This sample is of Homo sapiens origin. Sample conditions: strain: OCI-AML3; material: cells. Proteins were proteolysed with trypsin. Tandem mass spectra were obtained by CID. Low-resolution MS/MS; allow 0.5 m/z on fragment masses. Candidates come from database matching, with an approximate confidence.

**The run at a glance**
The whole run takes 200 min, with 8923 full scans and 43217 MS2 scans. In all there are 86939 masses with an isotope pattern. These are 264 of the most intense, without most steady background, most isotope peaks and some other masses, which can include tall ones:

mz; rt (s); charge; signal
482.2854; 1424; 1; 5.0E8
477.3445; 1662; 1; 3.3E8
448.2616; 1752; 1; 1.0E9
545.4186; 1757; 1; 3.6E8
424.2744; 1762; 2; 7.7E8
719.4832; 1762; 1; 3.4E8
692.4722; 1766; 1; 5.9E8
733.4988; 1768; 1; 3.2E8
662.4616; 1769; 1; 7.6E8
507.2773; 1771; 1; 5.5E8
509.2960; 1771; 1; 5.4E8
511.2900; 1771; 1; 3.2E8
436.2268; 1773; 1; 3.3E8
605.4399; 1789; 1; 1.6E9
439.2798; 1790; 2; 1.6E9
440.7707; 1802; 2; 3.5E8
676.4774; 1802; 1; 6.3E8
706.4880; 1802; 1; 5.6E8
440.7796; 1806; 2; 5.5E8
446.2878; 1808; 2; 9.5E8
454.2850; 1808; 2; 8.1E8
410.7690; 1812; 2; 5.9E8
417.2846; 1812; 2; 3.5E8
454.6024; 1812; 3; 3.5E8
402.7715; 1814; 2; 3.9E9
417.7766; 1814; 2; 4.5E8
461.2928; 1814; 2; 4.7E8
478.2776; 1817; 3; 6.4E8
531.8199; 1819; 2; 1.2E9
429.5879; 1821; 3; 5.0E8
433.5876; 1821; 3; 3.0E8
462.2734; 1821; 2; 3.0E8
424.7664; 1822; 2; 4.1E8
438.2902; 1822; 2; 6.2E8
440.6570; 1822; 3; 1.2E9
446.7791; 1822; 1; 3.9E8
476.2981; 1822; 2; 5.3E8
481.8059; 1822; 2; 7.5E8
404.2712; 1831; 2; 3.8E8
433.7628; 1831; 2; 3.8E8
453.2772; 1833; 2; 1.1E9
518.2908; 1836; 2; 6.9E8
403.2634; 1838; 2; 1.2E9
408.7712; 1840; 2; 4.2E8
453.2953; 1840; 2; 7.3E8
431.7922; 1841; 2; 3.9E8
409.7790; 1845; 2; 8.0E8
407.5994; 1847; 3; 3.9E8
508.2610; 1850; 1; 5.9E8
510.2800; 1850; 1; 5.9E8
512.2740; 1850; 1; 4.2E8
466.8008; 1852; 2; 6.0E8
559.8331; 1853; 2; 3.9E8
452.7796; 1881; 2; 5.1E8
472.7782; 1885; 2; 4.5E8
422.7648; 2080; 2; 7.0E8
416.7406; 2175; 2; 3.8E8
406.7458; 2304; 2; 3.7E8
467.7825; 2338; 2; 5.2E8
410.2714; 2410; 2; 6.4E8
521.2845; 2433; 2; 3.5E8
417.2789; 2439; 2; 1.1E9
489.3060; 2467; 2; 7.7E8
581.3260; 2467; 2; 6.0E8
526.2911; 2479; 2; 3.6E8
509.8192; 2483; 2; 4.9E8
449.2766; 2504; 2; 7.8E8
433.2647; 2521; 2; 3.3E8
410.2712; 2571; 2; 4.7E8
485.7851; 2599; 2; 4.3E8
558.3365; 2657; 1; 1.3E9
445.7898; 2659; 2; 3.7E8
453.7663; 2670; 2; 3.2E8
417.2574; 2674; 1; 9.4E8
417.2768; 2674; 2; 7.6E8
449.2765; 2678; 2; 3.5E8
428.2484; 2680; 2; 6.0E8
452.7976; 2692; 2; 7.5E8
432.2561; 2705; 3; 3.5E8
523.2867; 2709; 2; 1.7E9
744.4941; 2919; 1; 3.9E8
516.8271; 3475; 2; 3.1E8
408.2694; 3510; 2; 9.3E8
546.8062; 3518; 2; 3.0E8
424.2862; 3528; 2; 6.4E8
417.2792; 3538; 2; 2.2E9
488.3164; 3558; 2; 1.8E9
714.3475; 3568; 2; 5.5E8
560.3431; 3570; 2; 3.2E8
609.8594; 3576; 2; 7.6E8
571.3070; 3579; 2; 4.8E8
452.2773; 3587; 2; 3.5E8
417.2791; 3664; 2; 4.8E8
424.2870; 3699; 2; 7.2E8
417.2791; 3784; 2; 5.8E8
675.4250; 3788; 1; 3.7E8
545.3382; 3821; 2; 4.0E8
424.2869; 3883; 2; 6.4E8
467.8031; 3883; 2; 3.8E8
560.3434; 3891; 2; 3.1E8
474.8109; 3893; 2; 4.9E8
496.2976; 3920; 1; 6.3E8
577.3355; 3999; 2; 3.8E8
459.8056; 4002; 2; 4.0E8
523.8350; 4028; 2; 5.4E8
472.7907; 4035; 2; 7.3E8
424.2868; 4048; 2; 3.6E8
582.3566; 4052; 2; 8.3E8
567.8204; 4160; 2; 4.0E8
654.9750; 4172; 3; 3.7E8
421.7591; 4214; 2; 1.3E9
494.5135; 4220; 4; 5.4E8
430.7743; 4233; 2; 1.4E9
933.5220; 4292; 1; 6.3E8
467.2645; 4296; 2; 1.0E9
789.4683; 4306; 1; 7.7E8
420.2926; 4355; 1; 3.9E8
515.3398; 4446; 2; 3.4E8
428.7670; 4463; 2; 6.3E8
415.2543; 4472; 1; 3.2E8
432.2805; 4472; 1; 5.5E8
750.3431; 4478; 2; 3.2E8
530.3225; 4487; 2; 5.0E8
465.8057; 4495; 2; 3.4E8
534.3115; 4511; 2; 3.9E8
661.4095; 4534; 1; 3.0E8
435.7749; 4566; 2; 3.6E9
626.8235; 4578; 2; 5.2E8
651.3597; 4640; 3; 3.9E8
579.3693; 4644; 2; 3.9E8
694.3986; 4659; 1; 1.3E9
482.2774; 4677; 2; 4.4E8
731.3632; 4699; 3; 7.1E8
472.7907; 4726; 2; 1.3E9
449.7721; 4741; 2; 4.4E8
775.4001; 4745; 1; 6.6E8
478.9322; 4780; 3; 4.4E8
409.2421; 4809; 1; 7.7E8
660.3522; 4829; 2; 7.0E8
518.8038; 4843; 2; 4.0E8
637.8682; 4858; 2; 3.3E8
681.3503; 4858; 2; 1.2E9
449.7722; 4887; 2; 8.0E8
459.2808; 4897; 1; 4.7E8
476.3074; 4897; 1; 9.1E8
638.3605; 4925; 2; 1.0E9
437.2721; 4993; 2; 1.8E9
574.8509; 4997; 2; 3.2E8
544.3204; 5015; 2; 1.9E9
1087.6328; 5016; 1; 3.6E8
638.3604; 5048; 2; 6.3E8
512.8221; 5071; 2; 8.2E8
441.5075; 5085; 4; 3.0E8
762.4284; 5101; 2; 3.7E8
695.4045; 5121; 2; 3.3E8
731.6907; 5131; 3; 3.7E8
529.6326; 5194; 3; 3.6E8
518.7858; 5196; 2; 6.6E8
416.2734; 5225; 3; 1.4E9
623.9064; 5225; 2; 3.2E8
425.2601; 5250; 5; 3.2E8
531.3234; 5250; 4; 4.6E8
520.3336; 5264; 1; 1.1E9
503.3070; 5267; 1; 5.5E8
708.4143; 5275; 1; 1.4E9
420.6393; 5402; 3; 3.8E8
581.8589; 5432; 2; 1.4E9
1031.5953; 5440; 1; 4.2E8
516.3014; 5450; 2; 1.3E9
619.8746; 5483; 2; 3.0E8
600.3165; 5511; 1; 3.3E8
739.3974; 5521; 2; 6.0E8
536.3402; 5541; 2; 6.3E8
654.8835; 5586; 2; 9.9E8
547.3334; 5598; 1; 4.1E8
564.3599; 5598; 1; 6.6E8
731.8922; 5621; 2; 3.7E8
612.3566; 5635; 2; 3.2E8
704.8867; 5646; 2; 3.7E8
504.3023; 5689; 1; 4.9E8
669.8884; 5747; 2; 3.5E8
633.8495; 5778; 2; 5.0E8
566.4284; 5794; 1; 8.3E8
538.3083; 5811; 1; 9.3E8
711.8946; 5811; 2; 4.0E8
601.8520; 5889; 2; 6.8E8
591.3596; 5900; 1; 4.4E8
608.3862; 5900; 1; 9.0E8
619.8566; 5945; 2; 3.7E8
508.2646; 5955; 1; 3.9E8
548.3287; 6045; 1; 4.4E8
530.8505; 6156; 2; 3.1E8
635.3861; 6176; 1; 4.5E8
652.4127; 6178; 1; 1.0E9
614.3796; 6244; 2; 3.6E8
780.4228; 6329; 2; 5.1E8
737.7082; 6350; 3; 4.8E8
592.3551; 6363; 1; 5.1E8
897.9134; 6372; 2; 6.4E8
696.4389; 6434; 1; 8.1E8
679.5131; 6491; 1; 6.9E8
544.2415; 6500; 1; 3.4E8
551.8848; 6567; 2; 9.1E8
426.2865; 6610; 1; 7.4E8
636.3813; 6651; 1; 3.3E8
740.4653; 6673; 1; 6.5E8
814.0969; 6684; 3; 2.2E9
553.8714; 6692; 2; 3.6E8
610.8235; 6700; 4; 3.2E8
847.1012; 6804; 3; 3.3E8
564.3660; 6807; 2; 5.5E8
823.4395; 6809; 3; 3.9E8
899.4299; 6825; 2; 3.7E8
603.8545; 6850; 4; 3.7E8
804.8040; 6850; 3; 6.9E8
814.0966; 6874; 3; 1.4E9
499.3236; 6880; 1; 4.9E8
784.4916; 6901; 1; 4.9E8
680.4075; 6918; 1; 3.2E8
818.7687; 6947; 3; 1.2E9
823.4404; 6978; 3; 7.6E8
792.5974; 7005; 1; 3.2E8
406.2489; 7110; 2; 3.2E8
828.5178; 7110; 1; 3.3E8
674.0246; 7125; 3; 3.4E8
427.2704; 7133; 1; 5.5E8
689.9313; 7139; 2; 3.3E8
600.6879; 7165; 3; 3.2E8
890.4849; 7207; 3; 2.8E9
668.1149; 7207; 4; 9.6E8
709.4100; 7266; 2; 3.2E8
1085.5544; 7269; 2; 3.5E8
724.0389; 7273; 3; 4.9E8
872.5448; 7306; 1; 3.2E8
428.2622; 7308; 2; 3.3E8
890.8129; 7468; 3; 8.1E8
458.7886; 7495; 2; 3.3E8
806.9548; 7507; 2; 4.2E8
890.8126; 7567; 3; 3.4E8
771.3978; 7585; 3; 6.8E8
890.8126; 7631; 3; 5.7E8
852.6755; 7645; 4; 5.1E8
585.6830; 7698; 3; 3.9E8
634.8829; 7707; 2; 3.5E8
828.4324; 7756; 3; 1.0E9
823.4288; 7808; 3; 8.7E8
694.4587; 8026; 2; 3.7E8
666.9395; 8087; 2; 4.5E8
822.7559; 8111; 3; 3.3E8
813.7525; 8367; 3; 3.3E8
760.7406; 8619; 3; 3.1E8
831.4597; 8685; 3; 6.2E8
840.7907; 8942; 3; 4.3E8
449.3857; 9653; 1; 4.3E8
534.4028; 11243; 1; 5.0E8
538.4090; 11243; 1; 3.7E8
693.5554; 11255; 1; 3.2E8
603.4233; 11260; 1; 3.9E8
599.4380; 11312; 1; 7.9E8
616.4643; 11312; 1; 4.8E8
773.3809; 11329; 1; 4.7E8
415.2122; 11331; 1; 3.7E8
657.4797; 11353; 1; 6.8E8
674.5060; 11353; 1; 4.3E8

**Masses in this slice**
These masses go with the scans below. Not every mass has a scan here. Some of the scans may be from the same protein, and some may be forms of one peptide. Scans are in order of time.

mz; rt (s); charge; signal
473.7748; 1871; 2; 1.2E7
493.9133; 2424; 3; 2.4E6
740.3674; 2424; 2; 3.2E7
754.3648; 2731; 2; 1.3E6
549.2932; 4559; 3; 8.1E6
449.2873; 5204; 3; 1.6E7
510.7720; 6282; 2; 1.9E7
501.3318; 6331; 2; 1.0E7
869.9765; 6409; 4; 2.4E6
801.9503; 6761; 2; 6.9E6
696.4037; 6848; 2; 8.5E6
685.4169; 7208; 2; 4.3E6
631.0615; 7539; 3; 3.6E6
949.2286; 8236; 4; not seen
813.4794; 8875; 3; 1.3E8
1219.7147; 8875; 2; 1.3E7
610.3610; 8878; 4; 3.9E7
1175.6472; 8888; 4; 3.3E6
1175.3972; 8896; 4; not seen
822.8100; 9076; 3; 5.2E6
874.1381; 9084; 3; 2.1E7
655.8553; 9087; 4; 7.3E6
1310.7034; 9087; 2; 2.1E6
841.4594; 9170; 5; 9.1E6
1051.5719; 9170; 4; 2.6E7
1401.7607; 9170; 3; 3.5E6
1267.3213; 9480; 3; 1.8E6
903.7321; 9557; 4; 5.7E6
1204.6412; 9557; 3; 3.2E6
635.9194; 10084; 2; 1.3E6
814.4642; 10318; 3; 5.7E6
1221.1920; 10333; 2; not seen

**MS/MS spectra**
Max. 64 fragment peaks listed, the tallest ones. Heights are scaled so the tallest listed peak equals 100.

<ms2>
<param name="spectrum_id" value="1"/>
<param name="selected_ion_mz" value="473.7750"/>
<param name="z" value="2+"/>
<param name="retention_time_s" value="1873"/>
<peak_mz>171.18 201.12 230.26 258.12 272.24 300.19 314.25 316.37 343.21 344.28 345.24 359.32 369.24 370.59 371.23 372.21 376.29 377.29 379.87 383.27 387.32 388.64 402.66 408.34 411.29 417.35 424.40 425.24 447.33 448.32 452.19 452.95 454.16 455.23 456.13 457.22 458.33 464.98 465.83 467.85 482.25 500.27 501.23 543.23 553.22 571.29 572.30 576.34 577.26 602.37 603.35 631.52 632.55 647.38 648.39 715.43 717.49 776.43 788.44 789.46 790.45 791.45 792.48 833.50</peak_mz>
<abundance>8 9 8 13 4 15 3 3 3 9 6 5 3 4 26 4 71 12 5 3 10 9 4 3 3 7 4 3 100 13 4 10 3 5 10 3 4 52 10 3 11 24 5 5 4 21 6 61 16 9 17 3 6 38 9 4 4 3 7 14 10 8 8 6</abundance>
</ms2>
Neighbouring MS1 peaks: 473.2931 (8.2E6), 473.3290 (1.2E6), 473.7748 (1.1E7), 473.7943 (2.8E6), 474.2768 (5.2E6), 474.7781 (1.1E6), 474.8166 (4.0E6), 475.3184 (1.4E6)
Potential peptides:
1. IGEAEAK[TMT6plex] [99%]
Fragment matches: 171.18 b(2), 272.24 a(3), 300.19 b(3), 343.21 a(4), 359.32 y(1)-NH3, 371.23 b(4), 372.21 b(4) M+1, 376.29 y(1), 377.29 y(1) M+1, 447.33 y(2), 448.32 y(2) M+1, 464.98 precursor-H2O++, 482.25 b(5)-H2O, 500.27 b(5), 501.23 b(5) M+1, 553.22 b(6)-H2O, 571.29 b(6), 572.30 b(6) M+1, 576.34 y(3), 577.26 y(3) M+1, 647.38 y(4), 648.39 y(4) M+1, 776.43 y(5), 833.50 y(6)

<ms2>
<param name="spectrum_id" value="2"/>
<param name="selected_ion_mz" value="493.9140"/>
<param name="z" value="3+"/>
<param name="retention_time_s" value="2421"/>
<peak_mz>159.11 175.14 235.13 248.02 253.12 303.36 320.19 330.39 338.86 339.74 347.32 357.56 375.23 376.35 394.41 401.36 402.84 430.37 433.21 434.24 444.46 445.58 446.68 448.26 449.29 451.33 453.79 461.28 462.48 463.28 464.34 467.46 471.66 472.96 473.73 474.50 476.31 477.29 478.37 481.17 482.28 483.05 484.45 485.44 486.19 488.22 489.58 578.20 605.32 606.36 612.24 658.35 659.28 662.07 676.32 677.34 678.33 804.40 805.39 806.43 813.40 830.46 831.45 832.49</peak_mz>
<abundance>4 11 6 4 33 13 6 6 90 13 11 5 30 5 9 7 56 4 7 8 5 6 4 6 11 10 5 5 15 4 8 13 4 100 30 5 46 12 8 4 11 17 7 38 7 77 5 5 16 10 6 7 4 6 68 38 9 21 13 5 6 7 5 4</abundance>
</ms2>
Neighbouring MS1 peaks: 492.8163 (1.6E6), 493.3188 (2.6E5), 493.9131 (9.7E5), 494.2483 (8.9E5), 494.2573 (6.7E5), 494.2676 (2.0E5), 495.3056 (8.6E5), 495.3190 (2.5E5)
Potential peptides:
1. [TMT6plex]-SC[Carbamidomethyl]QAQPTTMAR [95%]
Fragment matches: 175.14 y(1), 303.36 b(3)++, 338.86 y(6)++, 402.84 y(7)++ or b(5)++, 449.29 a(2), 451.33 b(6)++, 488.22 precursor-H2O+++, 605.32 b(3), 676.32 y(6) or b(4), 804.40 y(7) or b(5)

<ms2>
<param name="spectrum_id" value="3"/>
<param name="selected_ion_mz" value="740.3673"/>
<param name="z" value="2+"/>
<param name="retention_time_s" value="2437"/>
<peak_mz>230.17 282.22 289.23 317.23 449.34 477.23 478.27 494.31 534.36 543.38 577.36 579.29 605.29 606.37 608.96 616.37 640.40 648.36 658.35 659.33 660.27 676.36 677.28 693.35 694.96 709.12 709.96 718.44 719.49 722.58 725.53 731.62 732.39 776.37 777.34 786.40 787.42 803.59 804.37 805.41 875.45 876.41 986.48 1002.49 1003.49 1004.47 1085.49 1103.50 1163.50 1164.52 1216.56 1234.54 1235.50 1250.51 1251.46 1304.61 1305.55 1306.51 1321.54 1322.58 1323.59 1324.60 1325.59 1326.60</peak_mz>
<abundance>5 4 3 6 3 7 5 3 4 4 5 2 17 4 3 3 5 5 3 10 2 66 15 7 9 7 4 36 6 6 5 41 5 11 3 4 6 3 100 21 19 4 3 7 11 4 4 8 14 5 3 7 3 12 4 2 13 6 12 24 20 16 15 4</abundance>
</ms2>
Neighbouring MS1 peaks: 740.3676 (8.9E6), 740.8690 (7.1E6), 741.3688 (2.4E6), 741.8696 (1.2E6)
Potential peptides:
1. [TMT6plex]-SC[Carbamidomethyl]QAQPTTMAR [99%]
Fragment matches: 289.23 a(1), 317.23 b(1), 449.34 a(2), 477.23 b(2), 478.27 y(4), 577.36 a(3), 579.29 y(5), 605.29 b(3), 606.37 b(3) M+1, 648.36 a(4), 659.33 b(4)-NH3 or y(6)-NH3, 676.36 y(6) or b(4), 731.62 precursor-H2O++, 776.37 a(5), 804.37 y(7), 805.41 y(7) M+1, 875.45 y(8), 876.41 y(8) M+1, 986.48 y(9)-NH3, 1002.49 b(7), 1003.49 y(9), 1004.47 y(9) M+1, 1085.49 b(8)-H2O, 1103.50 b(8), 1163.50 y(10), 1164.52 y(10) M+1, 1216.56 b(9)-H2O, 1234.54 b(9), 1235.50 b(9) M+1, 1305.55 b(10), 1306.51 b(10) M+1

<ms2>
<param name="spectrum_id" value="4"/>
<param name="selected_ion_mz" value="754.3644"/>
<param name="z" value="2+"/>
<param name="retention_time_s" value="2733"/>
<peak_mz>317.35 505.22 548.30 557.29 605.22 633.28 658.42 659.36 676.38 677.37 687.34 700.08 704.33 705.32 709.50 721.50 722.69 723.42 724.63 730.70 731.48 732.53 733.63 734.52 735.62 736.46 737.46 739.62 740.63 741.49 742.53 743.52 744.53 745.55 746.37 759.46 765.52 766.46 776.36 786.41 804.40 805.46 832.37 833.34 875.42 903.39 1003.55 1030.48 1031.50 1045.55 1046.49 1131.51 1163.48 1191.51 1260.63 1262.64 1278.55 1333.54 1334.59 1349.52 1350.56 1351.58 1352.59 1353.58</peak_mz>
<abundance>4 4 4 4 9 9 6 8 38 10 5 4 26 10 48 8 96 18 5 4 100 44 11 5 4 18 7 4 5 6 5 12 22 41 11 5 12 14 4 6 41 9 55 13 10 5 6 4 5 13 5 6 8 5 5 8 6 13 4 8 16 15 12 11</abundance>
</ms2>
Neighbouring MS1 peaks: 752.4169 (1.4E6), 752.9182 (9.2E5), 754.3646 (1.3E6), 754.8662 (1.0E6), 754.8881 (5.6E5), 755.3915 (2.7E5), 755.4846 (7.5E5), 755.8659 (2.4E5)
Against scan 3, the neutral mass is about 27.99 Da heavier. Shared peaks include scan 3's y(7), y(8), y(9) and y(10). Shifted by that mass: scan 3's b(2) to 505.22, b(3) to 633.28, b(7) to 1030.48, b(8) to 1131.51, b(9) to 1262.64.
Potential peptides:
1. [TMT6plex]-S[Formyl]C[Carbamidomethyl]QAQPTTMAR [80%]
2. [TMT6plex]-SC[Carbamidomethyl]QAQPT[Formyl]TMAR [5%]
Localization is not certain.
Fragment matches for the leading candidate: 317.35 a(1), 505.22 b(2), 605.22 a(3), 633.28 b(3), 658.42 y(6)-H2O, 659.36 y(6)-NH3, 676.38 y(6), 677.37 y(6) M+1, 687.34 b(4)-NH3, 704.33 b(4), 705.32 b(4) M+1, 745.55 precursor-H2O++, 786.41 y(7)-H2O, 804.40 y(7), 805.46 y(7) M+1, 832.37 b(5), 833.34 b(5) M+1, 875.42 y(8), 1003.55 y(9), 1030.48 b(7), 1131.51 b(8), 1163.48 y(10), 1262.64 b(9), 1333.54 b(10), 1334.59 b(10) M+1

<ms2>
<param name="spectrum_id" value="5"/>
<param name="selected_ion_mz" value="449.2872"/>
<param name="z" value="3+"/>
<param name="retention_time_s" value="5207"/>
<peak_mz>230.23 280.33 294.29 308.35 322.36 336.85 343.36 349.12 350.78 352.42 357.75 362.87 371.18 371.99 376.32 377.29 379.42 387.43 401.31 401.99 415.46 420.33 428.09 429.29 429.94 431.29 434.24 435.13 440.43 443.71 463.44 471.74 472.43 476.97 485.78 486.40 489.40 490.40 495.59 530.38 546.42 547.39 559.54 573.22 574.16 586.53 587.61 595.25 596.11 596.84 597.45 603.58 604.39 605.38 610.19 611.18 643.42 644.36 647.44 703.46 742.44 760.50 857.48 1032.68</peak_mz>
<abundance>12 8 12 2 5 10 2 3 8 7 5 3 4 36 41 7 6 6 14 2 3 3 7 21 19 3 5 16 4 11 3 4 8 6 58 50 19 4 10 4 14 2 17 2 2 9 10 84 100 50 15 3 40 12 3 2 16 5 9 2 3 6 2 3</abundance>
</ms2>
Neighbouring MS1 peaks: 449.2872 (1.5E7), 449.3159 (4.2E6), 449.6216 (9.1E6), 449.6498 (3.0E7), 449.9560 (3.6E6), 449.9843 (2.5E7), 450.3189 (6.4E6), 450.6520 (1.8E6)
Potential peptides:
1. [TMT6plex]-EAVGGITIK[TMT6plex] [60%]
2. [TMT6plex]-LGWRDLK[TMT6plex] [15%]
3. [TMT6plex]-VINSVDIK[TMT6plex] [10%]
More than one sequence is compatible with the scan.
Fragment matches for the leading candidate: 322.36 b(5)++, 352.42 y(4)++, 371.99 y(5)-H2O++, 376.32 y(1), 377.29 y(1) M+1, 429.29 b(7)++, 443.71 precursor-H2O+++, 472.43 y(2)-NH3, 485.78 b(8)++, 489.40 y(2), 490.40 y(2) M+1, 586.53 b(4), 643.42 b(5), 644.36 b(5) M+1, 703.46 y(4), 760.50 y(5), 857.48 b(7)

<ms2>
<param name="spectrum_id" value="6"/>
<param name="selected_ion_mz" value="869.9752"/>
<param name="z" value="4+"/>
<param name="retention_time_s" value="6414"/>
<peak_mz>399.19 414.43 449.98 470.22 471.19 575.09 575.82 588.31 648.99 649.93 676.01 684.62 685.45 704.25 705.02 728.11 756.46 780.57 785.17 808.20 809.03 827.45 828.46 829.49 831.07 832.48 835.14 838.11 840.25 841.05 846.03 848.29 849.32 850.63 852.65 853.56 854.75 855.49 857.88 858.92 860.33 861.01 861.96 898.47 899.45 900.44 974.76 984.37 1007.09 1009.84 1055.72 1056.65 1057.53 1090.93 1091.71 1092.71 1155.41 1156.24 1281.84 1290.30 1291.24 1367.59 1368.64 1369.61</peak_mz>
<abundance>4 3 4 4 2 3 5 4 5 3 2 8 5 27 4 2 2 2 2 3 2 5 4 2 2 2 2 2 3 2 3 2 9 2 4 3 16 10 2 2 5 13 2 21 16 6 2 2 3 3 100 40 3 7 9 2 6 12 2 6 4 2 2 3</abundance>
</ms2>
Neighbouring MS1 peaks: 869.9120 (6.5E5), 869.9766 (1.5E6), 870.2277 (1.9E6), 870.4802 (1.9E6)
Potential peptides:
1. [TMT6plex]-ESAAPAAAPTAEAPPPSVVTRPEPQ[Deamidated]ALPSPAIR [55%]
2. [TMT6plex]-ESAAPAAAPTAEAPPPSVVTRPEPQALPSPAIR with an M+1 precursor [5%]
A deamidated peptide is hard to tell from a heavier isotope of the unmodified one.
Fragment matches for the leading candidate: 588.31 b(4), 684.62 b(13)++, 704.25 y(20)+++, 756.46 b(6), 827.45 b(7), 898.47 b(8), 1007.09 y(19)++, 1055.72 y(20)++, 1290.30 y(25)++

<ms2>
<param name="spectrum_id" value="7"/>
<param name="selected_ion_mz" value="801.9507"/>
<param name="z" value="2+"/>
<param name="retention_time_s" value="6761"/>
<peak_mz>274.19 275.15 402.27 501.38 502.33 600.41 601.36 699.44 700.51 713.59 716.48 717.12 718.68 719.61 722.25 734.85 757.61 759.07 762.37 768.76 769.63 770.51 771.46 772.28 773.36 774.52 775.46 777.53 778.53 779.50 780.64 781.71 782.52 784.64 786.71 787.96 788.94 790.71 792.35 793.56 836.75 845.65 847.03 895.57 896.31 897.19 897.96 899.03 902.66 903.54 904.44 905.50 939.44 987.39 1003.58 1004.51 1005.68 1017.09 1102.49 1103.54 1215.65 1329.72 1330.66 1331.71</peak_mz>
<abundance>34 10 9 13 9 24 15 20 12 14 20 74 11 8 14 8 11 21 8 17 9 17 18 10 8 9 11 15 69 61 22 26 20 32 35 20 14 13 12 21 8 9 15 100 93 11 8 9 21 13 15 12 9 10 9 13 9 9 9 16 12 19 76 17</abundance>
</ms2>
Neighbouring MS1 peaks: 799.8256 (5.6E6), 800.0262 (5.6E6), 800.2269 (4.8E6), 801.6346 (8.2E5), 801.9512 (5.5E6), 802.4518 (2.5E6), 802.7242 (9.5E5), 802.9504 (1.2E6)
Potential peptides:
1. [TMT6plex]-TAVVVGT[Formyl]ITDDVR [30%]
2. [TMT6plex]-TAVVVGTIT[Formyl]DDVR [10%]
Localization is not certain.
Fragment matches for the leading candidate: 274.19 y(2), 402.27 b(2), 501.38 b(3), 600.41 b(4), 699.44 b(5), 700.51 b(5) M+1, 904.44 y(8), 1003.58 y(9), 1102.49 y(10), 1329.72 b(11)

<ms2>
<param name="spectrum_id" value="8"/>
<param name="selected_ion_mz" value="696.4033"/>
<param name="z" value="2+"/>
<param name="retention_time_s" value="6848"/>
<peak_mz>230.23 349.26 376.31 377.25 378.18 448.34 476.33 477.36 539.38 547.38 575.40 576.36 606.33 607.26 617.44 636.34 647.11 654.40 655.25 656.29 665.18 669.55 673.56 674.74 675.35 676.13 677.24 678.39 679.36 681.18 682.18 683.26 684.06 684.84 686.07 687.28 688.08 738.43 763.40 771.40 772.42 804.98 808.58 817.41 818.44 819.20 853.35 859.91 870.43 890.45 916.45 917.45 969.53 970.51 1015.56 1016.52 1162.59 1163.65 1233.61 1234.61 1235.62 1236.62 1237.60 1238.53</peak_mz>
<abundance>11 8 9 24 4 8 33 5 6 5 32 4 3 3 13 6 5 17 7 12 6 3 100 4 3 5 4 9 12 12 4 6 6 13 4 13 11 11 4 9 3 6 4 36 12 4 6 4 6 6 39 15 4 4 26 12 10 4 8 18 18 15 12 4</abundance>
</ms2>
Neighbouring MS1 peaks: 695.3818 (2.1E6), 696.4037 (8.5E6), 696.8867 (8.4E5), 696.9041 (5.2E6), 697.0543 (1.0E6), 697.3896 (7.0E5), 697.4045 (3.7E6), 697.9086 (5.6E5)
Potential peptides:
1. [TMT6plex]-FVVYS[Formyl]YK[TMT6plex] [90%]
Fragment matches: 349.26 a(1), 376.31 y(1), 377.25 b(1), 378.18 b(1) M+1, 448.34 a(2), 476.33 b(2), 477.36 b(2) M+1, 539.38 y(2), 547.38 a(3), 575.40 b(3), 576.36 b(3) M+1, 636.34 y(3)-H2O, 654.40 y(3), 655.25 y(3) M+1, 687.28 precursor-H2O++, 738.43 b(4), 817.41 y(4), 818.44 y(4) M+1, 853.35 b(5), 916.45 y(5), 917.45 y(5) M+1, 1015.56 y(6)

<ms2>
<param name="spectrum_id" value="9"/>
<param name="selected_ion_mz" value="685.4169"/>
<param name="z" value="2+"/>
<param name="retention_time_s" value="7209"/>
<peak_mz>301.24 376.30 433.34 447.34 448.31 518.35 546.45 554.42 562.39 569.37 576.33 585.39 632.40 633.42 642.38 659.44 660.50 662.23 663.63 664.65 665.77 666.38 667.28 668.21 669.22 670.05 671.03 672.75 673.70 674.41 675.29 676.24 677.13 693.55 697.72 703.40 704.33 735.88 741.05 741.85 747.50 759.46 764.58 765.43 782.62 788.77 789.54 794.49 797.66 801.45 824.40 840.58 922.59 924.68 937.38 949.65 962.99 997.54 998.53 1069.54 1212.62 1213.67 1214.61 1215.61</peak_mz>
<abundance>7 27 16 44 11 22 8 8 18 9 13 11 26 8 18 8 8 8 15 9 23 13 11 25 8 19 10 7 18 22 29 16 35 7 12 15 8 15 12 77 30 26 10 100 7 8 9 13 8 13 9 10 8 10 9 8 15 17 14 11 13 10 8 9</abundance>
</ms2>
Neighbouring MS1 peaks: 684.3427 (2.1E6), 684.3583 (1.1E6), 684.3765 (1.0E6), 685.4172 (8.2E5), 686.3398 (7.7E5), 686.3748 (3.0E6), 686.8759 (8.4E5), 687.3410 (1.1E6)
Potential peptides:
1. [TMT6plex]-AFQTFLGK[TMT6plex] [90%]
Fragment matches: 301.24 b(1), 376.30 y(1), 433.34 y(2), 546.45 y(3), 576.33 b(3), 659.44 b(4)-H2O, 693.55 y(4), 794.49 y(5), 824.40 b(5), 922.59 y(6), 937.38 b(6), 1069.54 y(7)

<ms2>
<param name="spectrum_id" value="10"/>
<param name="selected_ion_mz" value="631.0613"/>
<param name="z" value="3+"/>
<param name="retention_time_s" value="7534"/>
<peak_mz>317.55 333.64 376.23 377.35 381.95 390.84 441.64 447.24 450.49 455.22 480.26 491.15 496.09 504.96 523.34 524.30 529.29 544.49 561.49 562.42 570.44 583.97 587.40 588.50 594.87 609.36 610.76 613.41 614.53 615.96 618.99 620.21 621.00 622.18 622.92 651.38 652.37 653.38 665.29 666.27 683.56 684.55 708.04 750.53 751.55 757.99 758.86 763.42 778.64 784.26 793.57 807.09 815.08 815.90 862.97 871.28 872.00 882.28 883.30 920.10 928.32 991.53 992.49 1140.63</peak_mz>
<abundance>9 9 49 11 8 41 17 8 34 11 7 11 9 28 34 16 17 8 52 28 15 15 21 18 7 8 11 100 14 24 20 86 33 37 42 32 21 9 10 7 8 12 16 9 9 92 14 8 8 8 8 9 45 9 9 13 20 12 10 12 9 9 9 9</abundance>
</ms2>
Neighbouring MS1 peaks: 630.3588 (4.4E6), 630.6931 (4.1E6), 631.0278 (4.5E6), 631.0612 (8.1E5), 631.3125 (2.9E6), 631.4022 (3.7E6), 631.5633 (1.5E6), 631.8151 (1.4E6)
Potential peptides: no confident match

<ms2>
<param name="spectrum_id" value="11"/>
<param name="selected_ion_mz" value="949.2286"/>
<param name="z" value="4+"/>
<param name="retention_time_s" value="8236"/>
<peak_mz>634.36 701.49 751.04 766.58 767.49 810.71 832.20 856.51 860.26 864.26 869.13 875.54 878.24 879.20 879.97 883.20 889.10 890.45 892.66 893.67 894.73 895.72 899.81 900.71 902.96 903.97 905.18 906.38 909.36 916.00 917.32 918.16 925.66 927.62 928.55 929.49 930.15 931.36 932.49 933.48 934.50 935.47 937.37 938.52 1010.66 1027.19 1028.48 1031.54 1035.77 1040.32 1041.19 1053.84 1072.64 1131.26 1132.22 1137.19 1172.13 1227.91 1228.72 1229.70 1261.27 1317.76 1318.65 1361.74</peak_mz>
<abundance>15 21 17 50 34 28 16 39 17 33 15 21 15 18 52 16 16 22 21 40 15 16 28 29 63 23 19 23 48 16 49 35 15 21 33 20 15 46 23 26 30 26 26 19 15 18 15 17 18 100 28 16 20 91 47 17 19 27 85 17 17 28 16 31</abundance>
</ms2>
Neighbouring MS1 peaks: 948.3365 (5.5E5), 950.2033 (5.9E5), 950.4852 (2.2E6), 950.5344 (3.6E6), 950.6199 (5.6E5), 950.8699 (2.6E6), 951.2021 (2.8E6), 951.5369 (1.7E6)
Potential peptides: no peptide assigned

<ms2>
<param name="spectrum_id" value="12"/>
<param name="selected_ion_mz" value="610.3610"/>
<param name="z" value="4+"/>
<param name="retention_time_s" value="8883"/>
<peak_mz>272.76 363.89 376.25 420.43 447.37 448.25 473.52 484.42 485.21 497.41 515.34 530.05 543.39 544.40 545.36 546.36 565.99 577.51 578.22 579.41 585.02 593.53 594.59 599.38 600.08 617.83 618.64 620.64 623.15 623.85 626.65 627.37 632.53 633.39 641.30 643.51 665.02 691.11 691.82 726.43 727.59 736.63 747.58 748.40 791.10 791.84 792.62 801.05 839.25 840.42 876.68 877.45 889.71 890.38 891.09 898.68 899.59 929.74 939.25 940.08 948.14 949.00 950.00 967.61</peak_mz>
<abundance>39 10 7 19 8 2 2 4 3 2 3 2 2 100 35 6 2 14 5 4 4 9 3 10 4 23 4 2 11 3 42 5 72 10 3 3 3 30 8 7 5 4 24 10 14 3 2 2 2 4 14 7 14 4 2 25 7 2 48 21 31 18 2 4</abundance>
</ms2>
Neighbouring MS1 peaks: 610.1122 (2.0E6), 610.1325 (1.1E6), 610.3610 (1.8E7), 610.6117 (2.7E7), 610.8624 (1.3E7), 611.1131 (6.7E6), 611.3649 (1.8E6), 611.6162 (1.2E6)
Potential peptides:
1. [TMT6plex]-SPAQILQWQVLSNTVPAK[TMT6plex] [99%]
Fragment matches: 272.76 y(3)++, 363.89 b(5)++ or y(5)-H2O++, 376.25 y(1), 420.43 b(6)++, 447.37 y(2), 448.25 y(2) M+1, 544.40 y(3), 545.36 y(3) M+1, 577.51 b(8)++, 632.53 b(9)-H2O++, 691.11 b(10)++, 736.63 y(11)++, 747.58 b(11)++, 791.10 b(12)++, 889.71 b(14)-H2O++, 898.68 b(14)++, 939.25 b(15)-H2O++, 948.14 b(15)++, 967.61 b(7)

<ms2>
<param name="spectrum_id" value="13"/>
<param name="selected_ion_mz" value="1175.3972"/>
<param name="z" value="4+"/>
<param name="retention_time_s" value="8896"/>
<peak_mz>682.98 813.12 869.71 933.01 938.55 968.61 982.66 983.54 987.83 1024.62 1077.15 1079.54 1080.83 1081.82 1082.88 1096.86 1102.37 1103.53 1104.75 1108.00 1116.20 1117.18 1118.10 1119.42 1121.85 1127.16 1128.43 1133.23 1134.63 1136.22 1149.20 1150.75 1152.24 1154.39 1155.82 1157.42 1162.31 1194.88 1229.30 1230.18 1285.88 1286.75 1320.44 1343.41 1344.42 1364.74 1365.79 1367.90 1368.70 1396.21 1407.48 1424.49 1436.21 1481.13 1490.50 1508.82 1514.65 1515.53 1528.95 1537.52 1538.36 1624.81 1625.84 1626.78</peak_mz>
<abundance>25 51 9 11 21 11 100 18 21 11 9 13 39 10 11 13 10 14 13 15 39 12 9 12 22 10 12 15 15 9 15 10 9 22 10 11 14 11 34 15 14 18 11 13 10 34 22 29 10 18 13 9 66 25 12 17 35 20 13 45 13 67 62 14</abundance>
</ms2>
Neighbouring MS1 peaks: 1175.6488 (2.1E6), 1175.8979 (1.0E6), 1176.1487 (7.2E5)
Potential peptides:
1. [TMT6plex]-YPSYGLNYYQQK[TMT6plex]PVALINNQFLPYPYYAK[TMT6plex]PAAVR with an M+1 precursor [90%]
Fragment matches: 682.98 y(10)++, 813.12 y(12)++, 869.71 y(13)++, 982.66 b(12)++, 1024.62 b(7), 1080.83 b(14)++, 1116.20 b(15)++, 1229.30 b(17)++, 1343.41 b(19)++, 1364.74 y(10), 1365.79 y(10) M+1, 1367.90 y(22)++, 1407.48 b(20)++, 1436.21 y(33)+++, 1481.13 b(21)++, 1537.52 b(22)++, 1624.81 y(12), 1625.84 y(12) M+1

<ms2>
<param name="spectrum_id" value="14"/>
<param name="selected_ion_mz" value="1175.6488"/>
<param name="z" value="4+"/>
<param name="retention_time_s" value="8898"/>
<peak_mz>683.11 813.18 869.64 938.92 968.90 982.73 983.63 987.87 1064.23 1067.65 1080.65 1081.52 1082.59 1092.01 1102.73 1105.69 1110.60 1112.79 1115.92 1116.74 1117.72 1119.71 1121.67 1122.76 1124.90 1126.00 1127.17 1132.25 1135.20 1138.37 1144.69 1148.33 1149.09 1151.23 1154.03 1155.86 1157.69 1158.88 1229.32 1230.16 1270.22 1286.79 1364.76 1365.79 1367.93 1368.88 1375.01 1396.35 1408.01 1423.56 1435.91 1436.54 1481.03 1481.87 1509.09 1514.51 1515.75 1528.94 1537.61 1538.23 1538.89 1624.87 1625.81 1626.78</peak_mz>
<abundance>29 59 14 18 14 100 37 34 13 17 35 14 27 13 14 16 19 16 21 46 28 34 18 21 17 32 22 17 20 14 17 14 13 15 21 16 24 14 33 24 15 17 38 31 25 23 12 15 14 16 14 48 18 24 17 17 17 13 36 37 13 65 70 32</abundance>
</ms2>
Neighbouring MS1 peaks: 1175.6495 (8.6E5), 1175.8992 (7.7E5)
Potential peptides:
1. [TMT6plex]-YPSYGLNYYQQK[TMT6plex]PVALINNQFLPYPYYAK[TMT6plex]PAAVR with an M+2 precursor [65%]
2. [TMT6plex]-YPSYGLNYYQQK[TMT6plex]PVALIN[Deamidated]NQFLPYPYYAK[TMT6plex]PAAVR with an M+1 precursor [20%]
A deamidated peptide is hard to tell from a heavier isotope of the unmodified one.
Fragment matches for the leading candidate: 683.11 y(10)++, 813.18 y(12)++, 869.64 y(13)++, 982.73 b(12)++, 1064.23 y(16)++, 1080.65 b(14)++, 1229.32 b(17)++, 1364.76 y(10), 1365.79 y(10) M+1, 1367.93 y(22)++, 1435.91 y(33)+++, 1481.03 b(21)++, 1537.61 b(22)++, 1624.87 y(12), 1625.81 y(12) M+1

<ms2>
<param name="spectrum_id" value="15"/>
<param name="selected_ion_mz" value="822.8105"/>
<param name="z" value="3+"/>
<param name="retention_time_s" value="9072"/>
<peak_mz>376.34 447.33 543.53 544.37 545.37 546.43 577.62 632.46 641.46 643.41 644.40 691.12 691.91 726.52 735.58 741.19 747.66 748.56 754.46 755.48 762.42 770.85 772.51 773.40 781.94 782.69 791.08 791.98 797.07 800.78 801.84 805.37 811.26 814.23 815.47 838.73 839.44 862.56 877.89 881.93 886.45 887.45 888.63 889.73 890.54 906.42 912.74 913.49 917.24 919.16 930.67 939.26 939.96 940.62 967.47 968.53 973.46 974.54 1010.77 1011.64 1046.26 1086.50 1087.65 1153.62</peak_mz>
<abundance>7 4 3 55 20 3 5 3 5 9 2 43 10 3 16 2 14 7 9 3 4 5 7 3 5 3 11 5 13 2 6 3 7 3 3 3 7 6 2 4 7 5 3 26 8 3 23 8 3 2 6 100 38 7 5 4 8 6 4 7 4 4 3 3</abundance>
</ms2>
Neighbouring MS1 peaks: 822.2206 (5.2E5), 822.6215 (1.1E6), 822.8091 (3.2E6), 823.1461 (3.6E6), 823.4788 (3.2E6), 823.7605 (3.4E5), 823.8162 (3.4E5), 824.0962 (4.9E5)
Compared with scan 12, the neutral mass is about 27.99 Da heavier. Shared peaks include scan 12's b(7), b(10)++, b(11)++, b(12)++, y(1), y(2) and y(3). Moved by the same mass, divided by the ion's charge: that scan's b(14)++ to 912.74.
Potential peptides:
1. [TMT6plex]-SPAQILQWQVLSNT[Formyl]VPAK[TMT6plex] [90%]
Fragment matches: 376.34 y(1), 447.33 y(2), 544.37 y(3), 545.37 y(3) M+1, 643.41 y(4), 644.40 y(4) M+1, 691.12 b(10)++, 726.52 b(5), 747.66 b(11)++, 754.46 y(5)-H2O, 772.51 y(5), 773.40 y(5) M+1, 791.08 b(12)++, 886.45 y(6), 887.45 y(6) M+1, 912.74 b(14)++, 967.47 b(7), 968.53 b(7) M+1, 973.46 y(7), 974.54 y(7) M+1, 1086.50 y(8), 1087.65 y(8) M+1, 1153.62 b(8)

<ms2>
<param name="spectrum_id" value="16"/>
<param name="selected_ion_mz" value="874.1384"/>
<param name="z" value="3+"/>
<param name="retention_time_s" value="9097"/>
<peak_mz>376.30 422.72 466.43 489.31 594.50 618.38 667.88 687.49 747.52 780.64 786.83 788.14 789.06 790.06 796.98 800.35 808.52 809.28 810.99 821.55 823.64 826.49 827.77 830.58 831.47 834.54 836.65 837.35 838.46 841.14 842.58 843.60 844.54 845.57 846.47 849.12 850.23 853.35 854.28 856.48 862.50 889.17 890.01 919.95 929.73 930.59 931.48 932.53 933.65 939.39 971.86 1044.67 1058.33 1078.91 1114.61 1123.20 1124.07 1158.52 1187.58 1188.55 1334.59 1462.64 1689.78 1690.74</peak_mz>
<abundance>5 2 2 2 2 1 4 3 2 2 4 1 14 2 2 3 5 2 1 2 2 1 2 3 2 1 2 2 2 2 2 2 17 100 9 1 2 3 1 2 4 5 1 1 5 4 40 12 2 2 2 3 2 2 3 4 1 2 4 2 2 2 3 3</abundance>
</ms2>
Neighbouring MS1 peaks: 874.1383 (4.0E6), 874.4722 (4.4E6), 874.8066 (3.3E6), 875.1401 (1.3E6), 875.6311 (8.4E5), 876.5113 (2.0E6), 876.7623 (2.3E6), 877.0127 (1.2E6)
Potential peptides:
1. [TMT6plex]-QMVVLEEEFQNISPEELK[TMT6plex] [99%]
Fragment matches: 376.30 y(1), 667.88 b(9)++, 687.49 b(4), 789.06 b(11)++, 800.35 b(5), 836.65 b(12)-H2O++, 844.54 y(5), 845.57 b(12)++, 889.17 b(13)++, 929.73 b(6), 931.48 y(6), 932.53 y(6) M+1, 1044.67 y(7), 1158.52 y(8), 1187.58 b(8), 1188.55 b(8) M+1, 1689.78 b(12), 1690.74 b(12) M+1

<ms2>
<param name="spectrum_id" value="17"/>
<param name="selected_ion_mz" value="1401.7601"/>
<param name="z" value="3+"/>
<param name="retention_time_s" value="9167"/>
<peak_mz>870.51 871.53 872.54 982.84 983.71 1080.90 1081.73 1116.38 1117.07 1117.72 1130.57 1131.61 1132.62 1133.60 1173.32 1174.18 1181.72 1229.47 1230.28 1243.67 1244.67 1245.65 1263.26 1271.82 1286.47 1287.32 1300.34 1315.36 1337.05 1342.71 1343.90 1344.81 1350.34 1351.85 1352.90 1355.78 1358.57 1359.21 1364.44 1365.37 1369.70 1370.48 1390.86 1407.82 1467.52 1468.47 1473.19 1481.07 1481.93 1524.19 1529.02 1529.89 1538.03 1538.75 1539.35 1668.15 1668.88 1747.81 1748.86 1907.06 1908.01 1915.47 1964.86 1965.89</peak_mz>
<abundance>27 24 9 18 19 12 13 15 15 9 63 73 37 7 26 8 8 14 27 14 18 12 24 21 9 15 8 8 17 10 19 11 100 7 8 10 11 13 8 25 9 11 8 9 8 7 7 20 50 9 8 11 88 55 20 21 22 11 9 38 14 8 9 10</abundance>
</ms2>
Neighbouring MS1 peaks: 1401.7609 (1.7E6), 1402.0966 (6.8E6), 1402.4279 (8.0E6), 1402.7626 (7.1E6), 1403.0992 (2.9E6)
Potential peptides:
1. [TMT6plex]-YPSYGLNYYQQK[TMT6plex]PVALINNQFLPYPYYAK[TMT6plex] [90%]
Fragment matches: 870.51 y(5), 1080.90 b(14)++, 1116.38 b(15)++, 1130.57 y(7), 1229.47 b(17)++, 1243.67 y(8), 1286.47 b(18)++, 1350.34 b(9), 1390.86 y(9), 1481.07 b(21)++

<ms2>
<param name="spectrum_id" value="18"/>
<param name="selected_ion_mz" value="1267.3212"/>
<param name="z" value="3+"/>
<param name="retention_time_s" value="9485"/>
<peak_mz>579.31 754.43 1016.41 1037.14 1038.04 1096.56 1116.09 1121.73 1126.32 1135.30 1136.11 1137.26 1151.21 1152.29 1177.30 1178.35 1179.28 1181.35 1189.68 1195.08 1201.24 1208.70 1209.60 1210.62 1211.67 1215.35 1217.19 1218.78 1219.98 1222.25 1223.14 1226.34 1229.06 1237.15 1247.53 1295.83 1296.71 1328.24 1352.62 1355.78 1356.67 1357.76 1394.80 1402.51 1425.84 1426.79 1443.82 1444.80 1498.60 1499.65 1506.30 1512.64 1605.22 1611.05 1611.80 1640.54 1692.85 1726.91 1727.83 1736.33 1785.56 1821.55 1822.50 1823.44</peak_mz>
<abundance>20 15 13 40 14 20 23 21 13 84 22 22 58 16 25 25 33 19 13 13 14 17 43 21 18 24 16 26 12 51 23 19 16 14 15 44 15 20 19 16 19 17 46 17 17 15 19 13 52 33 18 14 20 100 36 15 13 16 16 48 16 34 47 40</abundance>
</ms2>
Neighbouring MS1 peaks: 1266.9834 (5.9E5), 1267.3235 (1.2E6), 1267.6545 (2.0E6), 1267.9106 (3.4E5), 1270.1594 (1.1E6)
Potential peptides:
1. [TMT6plex]-VSYPLC[Carbamidomethyl]FIFSSPVGC[Carbamidomethyl]K[TMT6plex]PEQQMMYAGSK[TMT6plex] with an M+1 precursor [98%]
Fragment matches: 579.31 b(3), 754.43 y(5), 1016.41 y(7), 1037.14 y(14)++, 1096.56 b(7), 1135.30 y(16)++, 1151.21 b(16)++, 1209.60 b(8), 1210.62 b(8) M+1, 1222.25 y(18)++, 1295.83 y(19)++, 1328.24 b(19)++, 1352.62 y(20)++, 1356.67 b(9), 1357.76 b(9) M+1, 1425.84 y(21)++ or b(10)-H2O, 1443.82 b(10), 1444.80 b(10) M+1, 1498.60 y(11), 1499.65 y(11) M+1, 1605.22 b(23)++, 1611.05 y(24)++, 1640.54 b(24)++, 1726.91 b(13), 1727.83 b(13) M+1, 1736.33 y(26)++

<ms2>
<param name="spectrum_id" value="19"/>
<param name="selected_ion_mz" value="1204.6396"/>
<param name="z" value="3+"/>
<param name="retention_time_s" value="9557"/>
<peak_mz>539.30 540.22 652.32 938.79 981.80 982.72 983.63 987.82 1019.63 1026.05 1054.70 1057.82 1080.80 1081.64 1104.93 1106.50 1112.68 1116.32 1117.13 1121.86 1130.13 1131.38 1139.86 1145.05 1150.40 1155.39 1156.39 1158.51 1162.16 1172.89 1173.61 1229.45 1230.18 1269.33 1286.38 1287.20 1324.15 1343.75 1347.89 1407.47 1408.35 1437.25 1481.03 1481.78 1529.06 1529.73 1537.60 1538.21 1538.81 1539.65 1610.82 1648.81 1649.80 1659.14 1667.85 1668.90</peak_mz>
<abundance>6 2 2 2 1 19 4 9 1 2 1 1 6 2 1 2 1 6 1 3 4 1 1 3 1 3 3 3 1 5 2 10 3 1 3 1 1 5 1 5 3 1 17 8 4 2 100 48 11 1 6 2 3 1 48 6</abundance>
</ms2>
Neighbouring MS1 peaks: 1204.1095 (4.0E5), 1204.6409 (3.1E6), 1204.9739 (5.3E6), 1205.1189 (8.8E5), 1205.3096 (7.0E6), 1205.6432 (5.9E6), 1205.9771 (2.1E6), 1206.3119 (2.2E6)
Relative to scan 17, this peptide measures about 591.36 Da lighter. The peaks in common include that scan's b(14)++, b(15)++, b(17)++ and b(21)++. Shifted by that mass: that scan's y(7) to 539.30 (y(4) here).
Potential peptides:
1. [TMT6plex]-YPSYGLNYYQQK[TMT6plex]PVALINNQFLPYPY [99%]
Fragment matches: 539.30 y(4), 540.22 y(4) M+1, 982.72 b(12)++, 1080.80 b(14)++, 1116.32 b(15)++, 1155.39 y(9), 1156.39 y(9) M+1, 1172.89 b(16)++, 1229.45 b(17)++, 1407.47 b(20)++, 1481.03 b(21)++, 1537.60 b(22)++, 1610.82 y(25)++, 1648.81 y(14), 1667.85 b(24)++

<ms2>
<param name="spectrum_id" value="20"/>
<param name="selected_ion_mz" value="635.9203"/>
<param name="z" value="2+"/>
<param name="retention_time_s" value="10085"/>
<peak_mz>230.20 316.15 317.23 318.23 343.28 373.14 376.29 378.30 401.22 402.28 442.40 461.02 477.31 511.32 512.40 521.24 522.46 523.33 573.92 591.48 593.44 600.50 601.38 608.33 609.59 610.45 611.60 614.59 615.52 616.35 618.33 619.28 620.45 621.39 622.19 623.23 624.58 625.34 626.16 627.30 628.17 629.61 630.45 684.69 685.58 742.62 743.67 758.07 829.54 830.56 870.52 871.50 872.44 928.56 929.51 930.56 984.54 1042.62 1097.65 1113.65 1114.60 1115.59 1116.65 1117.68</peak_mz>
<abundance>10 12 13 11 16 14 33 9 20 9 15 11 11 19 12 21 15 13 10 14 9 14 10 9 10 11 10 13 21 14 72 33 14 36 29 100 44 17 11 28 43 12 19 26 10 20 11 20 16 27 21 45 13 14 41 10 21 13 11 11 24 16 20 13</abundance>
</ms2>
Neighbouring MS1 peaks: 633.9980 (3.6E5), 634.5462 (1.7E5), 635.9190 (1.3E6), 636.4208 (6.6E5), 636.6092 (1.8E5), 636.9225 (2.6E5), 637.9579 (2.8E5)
Potential peptides:
1. [TMT6plex]-LVSVLELLR [98%]
Fragment matches: 343.28 b(1), 401.22 y(3), 442.40 b(2), 511.32 b(3)-H2O, 610.45 b(4)-H2O, 628.17 b(4), 742.62 y(6), 743.67 y(6) M+1, 829.54 y(7), 870.52 b(6), 928.56 y(8)

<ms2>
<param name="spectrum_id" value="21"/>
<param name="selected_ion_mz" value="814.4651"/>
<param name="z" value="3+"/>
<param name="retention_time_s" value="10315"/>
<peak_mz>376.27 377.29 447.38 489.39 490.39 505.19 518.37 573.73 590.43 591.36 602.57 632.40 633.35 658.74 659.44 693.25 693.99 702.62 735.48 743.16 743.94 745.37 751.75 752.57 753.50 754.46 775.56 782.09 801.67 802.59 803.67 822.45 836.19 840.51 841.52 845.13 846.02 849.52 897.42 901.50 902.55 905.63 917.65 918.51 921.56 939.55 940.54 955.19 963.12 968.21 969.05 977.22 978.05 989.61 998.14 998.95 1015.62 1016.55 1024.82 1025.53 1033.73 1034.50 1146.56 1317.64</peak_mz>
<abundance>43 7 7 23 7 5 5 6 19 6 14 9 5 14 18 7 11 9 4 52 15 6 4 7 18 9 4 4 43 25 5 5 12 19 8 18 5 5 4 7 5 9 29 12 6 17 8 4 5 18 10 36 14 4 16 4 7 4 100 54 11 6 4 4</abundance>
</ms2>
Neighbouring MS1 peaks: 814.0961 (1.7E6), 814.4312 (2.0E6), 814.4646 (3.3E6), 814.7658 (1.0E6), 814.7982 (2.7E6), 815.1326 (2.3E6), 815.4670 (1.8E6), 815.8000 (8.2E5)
Potential peptides:
1. [TMT6plex]-VASSDLVNMGISVVSYTLK[TMT6plex] [99%]
Fragment matches: 376.27 y(1), 489.39 y(2), 490.39 y(2) M+1, 573.73 b(9)++, 590.43 y(3), 591.36 y(3) M+1, 602.57 b(10)++, 658.74 b(11)++, 702.62 b(12)++, 735.48 y(4)-H2O, 743.16 b(13)-H2O++, 753.50 y(4), 754.46 y(4) M+1, 801.67 b(14)++, 822.45 y(5)-H2O, 836.19 b(15)-H2O++, 840.51 y(5), 841.52 y(5) M+1, 845.13 b(15)++, 901.50 b(7), 917.65 b(16)-H2O++, 921.56 y(6)-H2O, 939.55 y(6), 940.54 y(6) M+1, 968.21 b(17)-H2O++, 977.22 b(17)++, 1015.62 b(8), 1016.55 b(8) M+1, 1024.82 b(18)-H2O++, 1033.73 b(18)++, 1146.56 b(9)

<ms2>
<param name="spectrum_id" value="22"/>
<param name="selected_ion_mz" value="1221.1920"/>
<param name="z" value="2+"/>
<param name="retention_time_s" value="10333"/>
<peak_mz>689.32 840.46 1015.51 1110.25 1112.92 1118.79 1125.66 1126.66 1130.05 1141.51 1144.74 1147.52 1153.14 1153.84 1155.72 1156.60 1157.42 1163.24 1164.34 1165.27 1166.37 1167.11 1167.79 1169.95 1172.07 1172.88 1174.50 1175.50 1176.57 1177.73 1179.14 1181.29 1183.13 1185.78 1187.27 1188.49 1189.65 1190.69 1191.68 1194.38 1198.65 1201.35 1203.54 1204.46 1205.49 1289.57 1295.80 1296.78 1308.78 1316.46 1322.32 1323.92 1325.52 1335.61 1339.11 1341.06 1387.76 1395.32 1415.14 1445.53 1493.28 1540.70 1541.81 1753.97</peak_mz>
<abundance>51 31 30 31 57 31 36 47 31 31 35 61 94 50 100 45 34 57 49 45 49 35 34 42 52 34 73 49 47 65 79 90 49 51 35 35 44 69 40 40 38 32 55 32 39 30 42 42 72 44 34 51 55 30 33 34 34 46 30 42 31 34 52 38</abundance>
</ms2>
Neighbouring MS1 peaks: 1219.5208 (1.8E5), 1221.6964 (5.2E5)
Potential peptides:
1. [TMT6plex]-VASSDLVNMGISVVSYTLK[TMT6plex] [90%]
Fragment matches: 689.32 b(5), 840.46 y(5), 1015.51 b(8), 1125.66 y(8), 1203.54 b(10), 1204.46 b(10) M+1, 1295.80 y(10), 1296.78 y(10) M+1, 1540.70 y(12)

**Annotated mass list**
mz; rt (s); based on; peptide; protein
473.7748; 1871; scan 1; IGEAEAK[TMT6plex]; FLOT1
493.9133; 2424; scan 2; [TMT6plex]-SC[Carbamidomethyl]QAQPTTMAR; CSN3 of Bos taurus, a contaminant
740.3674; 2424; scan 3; [TMT6plex]-SC[Carbamidomethyl]QAQPTTMAR; CSN3 of Bos taurus, a contaminant
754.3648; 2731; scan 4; [TMT6plex]-S[Formyl]C[Carbamidomethyl]QAQPTTMAR (site uncertain); CSN3 of Bos taurus, a contaminant
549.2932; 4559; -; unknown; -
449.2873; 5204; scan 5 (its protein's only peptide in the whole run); [TMT6plex]-EAVGGITIK[TMT6plex] (uncertain); GRM5, if the peptide is right (rests on one peptide)
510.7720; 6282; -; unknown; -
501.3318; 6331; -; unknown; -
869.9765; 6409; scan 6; [TMT6plex]-ESAAPAAAPTAEAPPPSVVTRPEPQ[Deamidated]ALPSPAIR (uncertain); DDX17, if the peptide is right
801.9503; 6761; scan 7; [TMT6plex]-TAVVVGT[Formyl]ITDDVR (only a guess); RPL18, if the peptide is right
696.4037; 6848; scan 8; [TMT6plex]-FVVYS[Formyl]YK[TMT6plex]; GMFG
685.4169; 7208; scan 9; [TMT6plex]-AFQTFLGK[TMT6plex]; SLC2A9
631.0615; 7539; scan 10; unknown; -
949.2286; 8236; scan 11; unknown; -
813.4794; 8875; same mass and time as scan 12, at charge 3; [TMT6plex]-SPAQILQWQVLSNTVPAK[TMT6plex]; CSN3 of Bos taurus, a contaminant
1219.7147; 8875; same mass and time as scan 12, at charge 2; [TMT6plex]-SPAQILQWQVLSNTVPAK[TMT6plex]; CSN3 of Bos taurus, a contaminant
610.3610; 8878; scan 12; [TMT6plex]-SPAQILQWQVLSNTVPAK[TMT6plex]; CSN3 of Bos taurus, a contaminant
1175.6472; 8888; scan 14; [TMT6plex]-YPSYGLNYYQQK[TMT6plex]PVALINNQFLPYPYYAK[TMT6plex]PAAVR with an M+2 precursor (uncertain); CSN3 of Bos taurus, a contaminant
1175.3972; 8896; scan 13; [TMT6plex]-YPSYGLNYYQQK[TMT6plex]PVALINNQFLPYPYYAK[TMT6plex]PAAVR with an M+1 precursor; CSN3 of Bos taurus, a contaminant
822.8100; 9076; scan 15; [TMT6plex]-SPAQILQWQVLSNT[Formyl]VPAK[TMT6plex]; CSN3 of Bos taurus, a contaminant
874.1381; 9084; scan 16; [TMT6plex]-QMVVLEEEFQNISPEELK[TMT6plex]; GMFG
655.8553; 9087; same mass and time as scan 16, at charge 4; [TMT6plex]-QMVVLEEEFQNISPEELK[TMT6plex]; GMFG
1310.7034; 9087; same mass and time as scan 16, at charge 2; [TMT6plex]-QMVVLEEEFQNISPEELK[TMT6plex]; GMFG
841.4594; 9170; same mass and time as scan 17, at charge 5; [TMT6plex]-YPSYGLNYYQQK[TMT6plex]PVALINNQFLPYPYYAK[TMT6plex]; CSN3 of Bos taurus, a contaminant
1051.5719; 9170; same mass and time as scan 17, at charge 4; [TMT6plex]-YPSYGLNYYQQK[TMT6plex]PVALINNQFLPYPYYAK[TMT6plex]; CSN3 of Bos taurus, a contaminant
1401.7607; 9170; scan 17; [TMT6plex]-YPSYGLNYYQQK[TMT6plex]PVALINNQFLPYPYYAK[TMT6plex]; CSN3 of Bos taurus, a contaminant
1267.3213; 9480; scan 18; [TMT6plex]-VSYPLC[Carbamidomethyl]FIFSSPVGC[Carbamidomethyl]K[TMT6plex]PEQQMMYAGSK[TMT6plex] with an M+1 precursor; GMFG (or a close relative)
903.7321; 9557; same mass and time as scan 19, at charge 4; [TMT6plex]-YPSYGLNYYQQK[TMT6plex]PVALINNQFLPYPY; CSN3 of Bos taurus, a contaminant
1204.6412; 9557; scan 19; [TMT6plex]-YPSYGLNYYQQK[TMT6plex]PVALINNQFLPYPY; CSN3 of Bos taurus, a contaminant
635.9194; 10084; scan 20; [TMT6plex]-LVSVLELLR; SLC2A9
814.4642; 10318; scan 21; [TMT6plex]-VASSDLVNMGISVVSYTLK[TMT6plex]; FLOT1
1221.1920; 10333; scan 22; [TMT6plex]-VASSDLVNMGISVVSYTLK[TMT6plex]; FLOT1

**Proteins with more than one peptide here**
- Scans 1, 21 and 22: 2 peptides of Flotillin-1 (FLOT1, O75955). These scans cover residues 134-152 and 178-184 of its 427 residues.
- Scans 2, 3, 4, 12, 13, 14, 15, 17 and 19: 5 peptides of Kappa-casein (CSN3, P02668, Bos taurus), a common contaminant. These scans cover residues 56-118 of its 190 residues.
- Scans 8, 16 and 18: 3 peptides of Glia maturation factor gamma (GMFG, O60234). These scans cover residues 41-58, 68-74 and 82-108 of its 142 residues. 1 of the peptides could also come from a close relative.
- Scans 9 and 20: 2 peptides of Solute carrier family 2, facilitated glucose transporter member 9 (SLC2A9, Q9NRM0). These scans cover residues 272-279 and 301-309 of its 540 residues.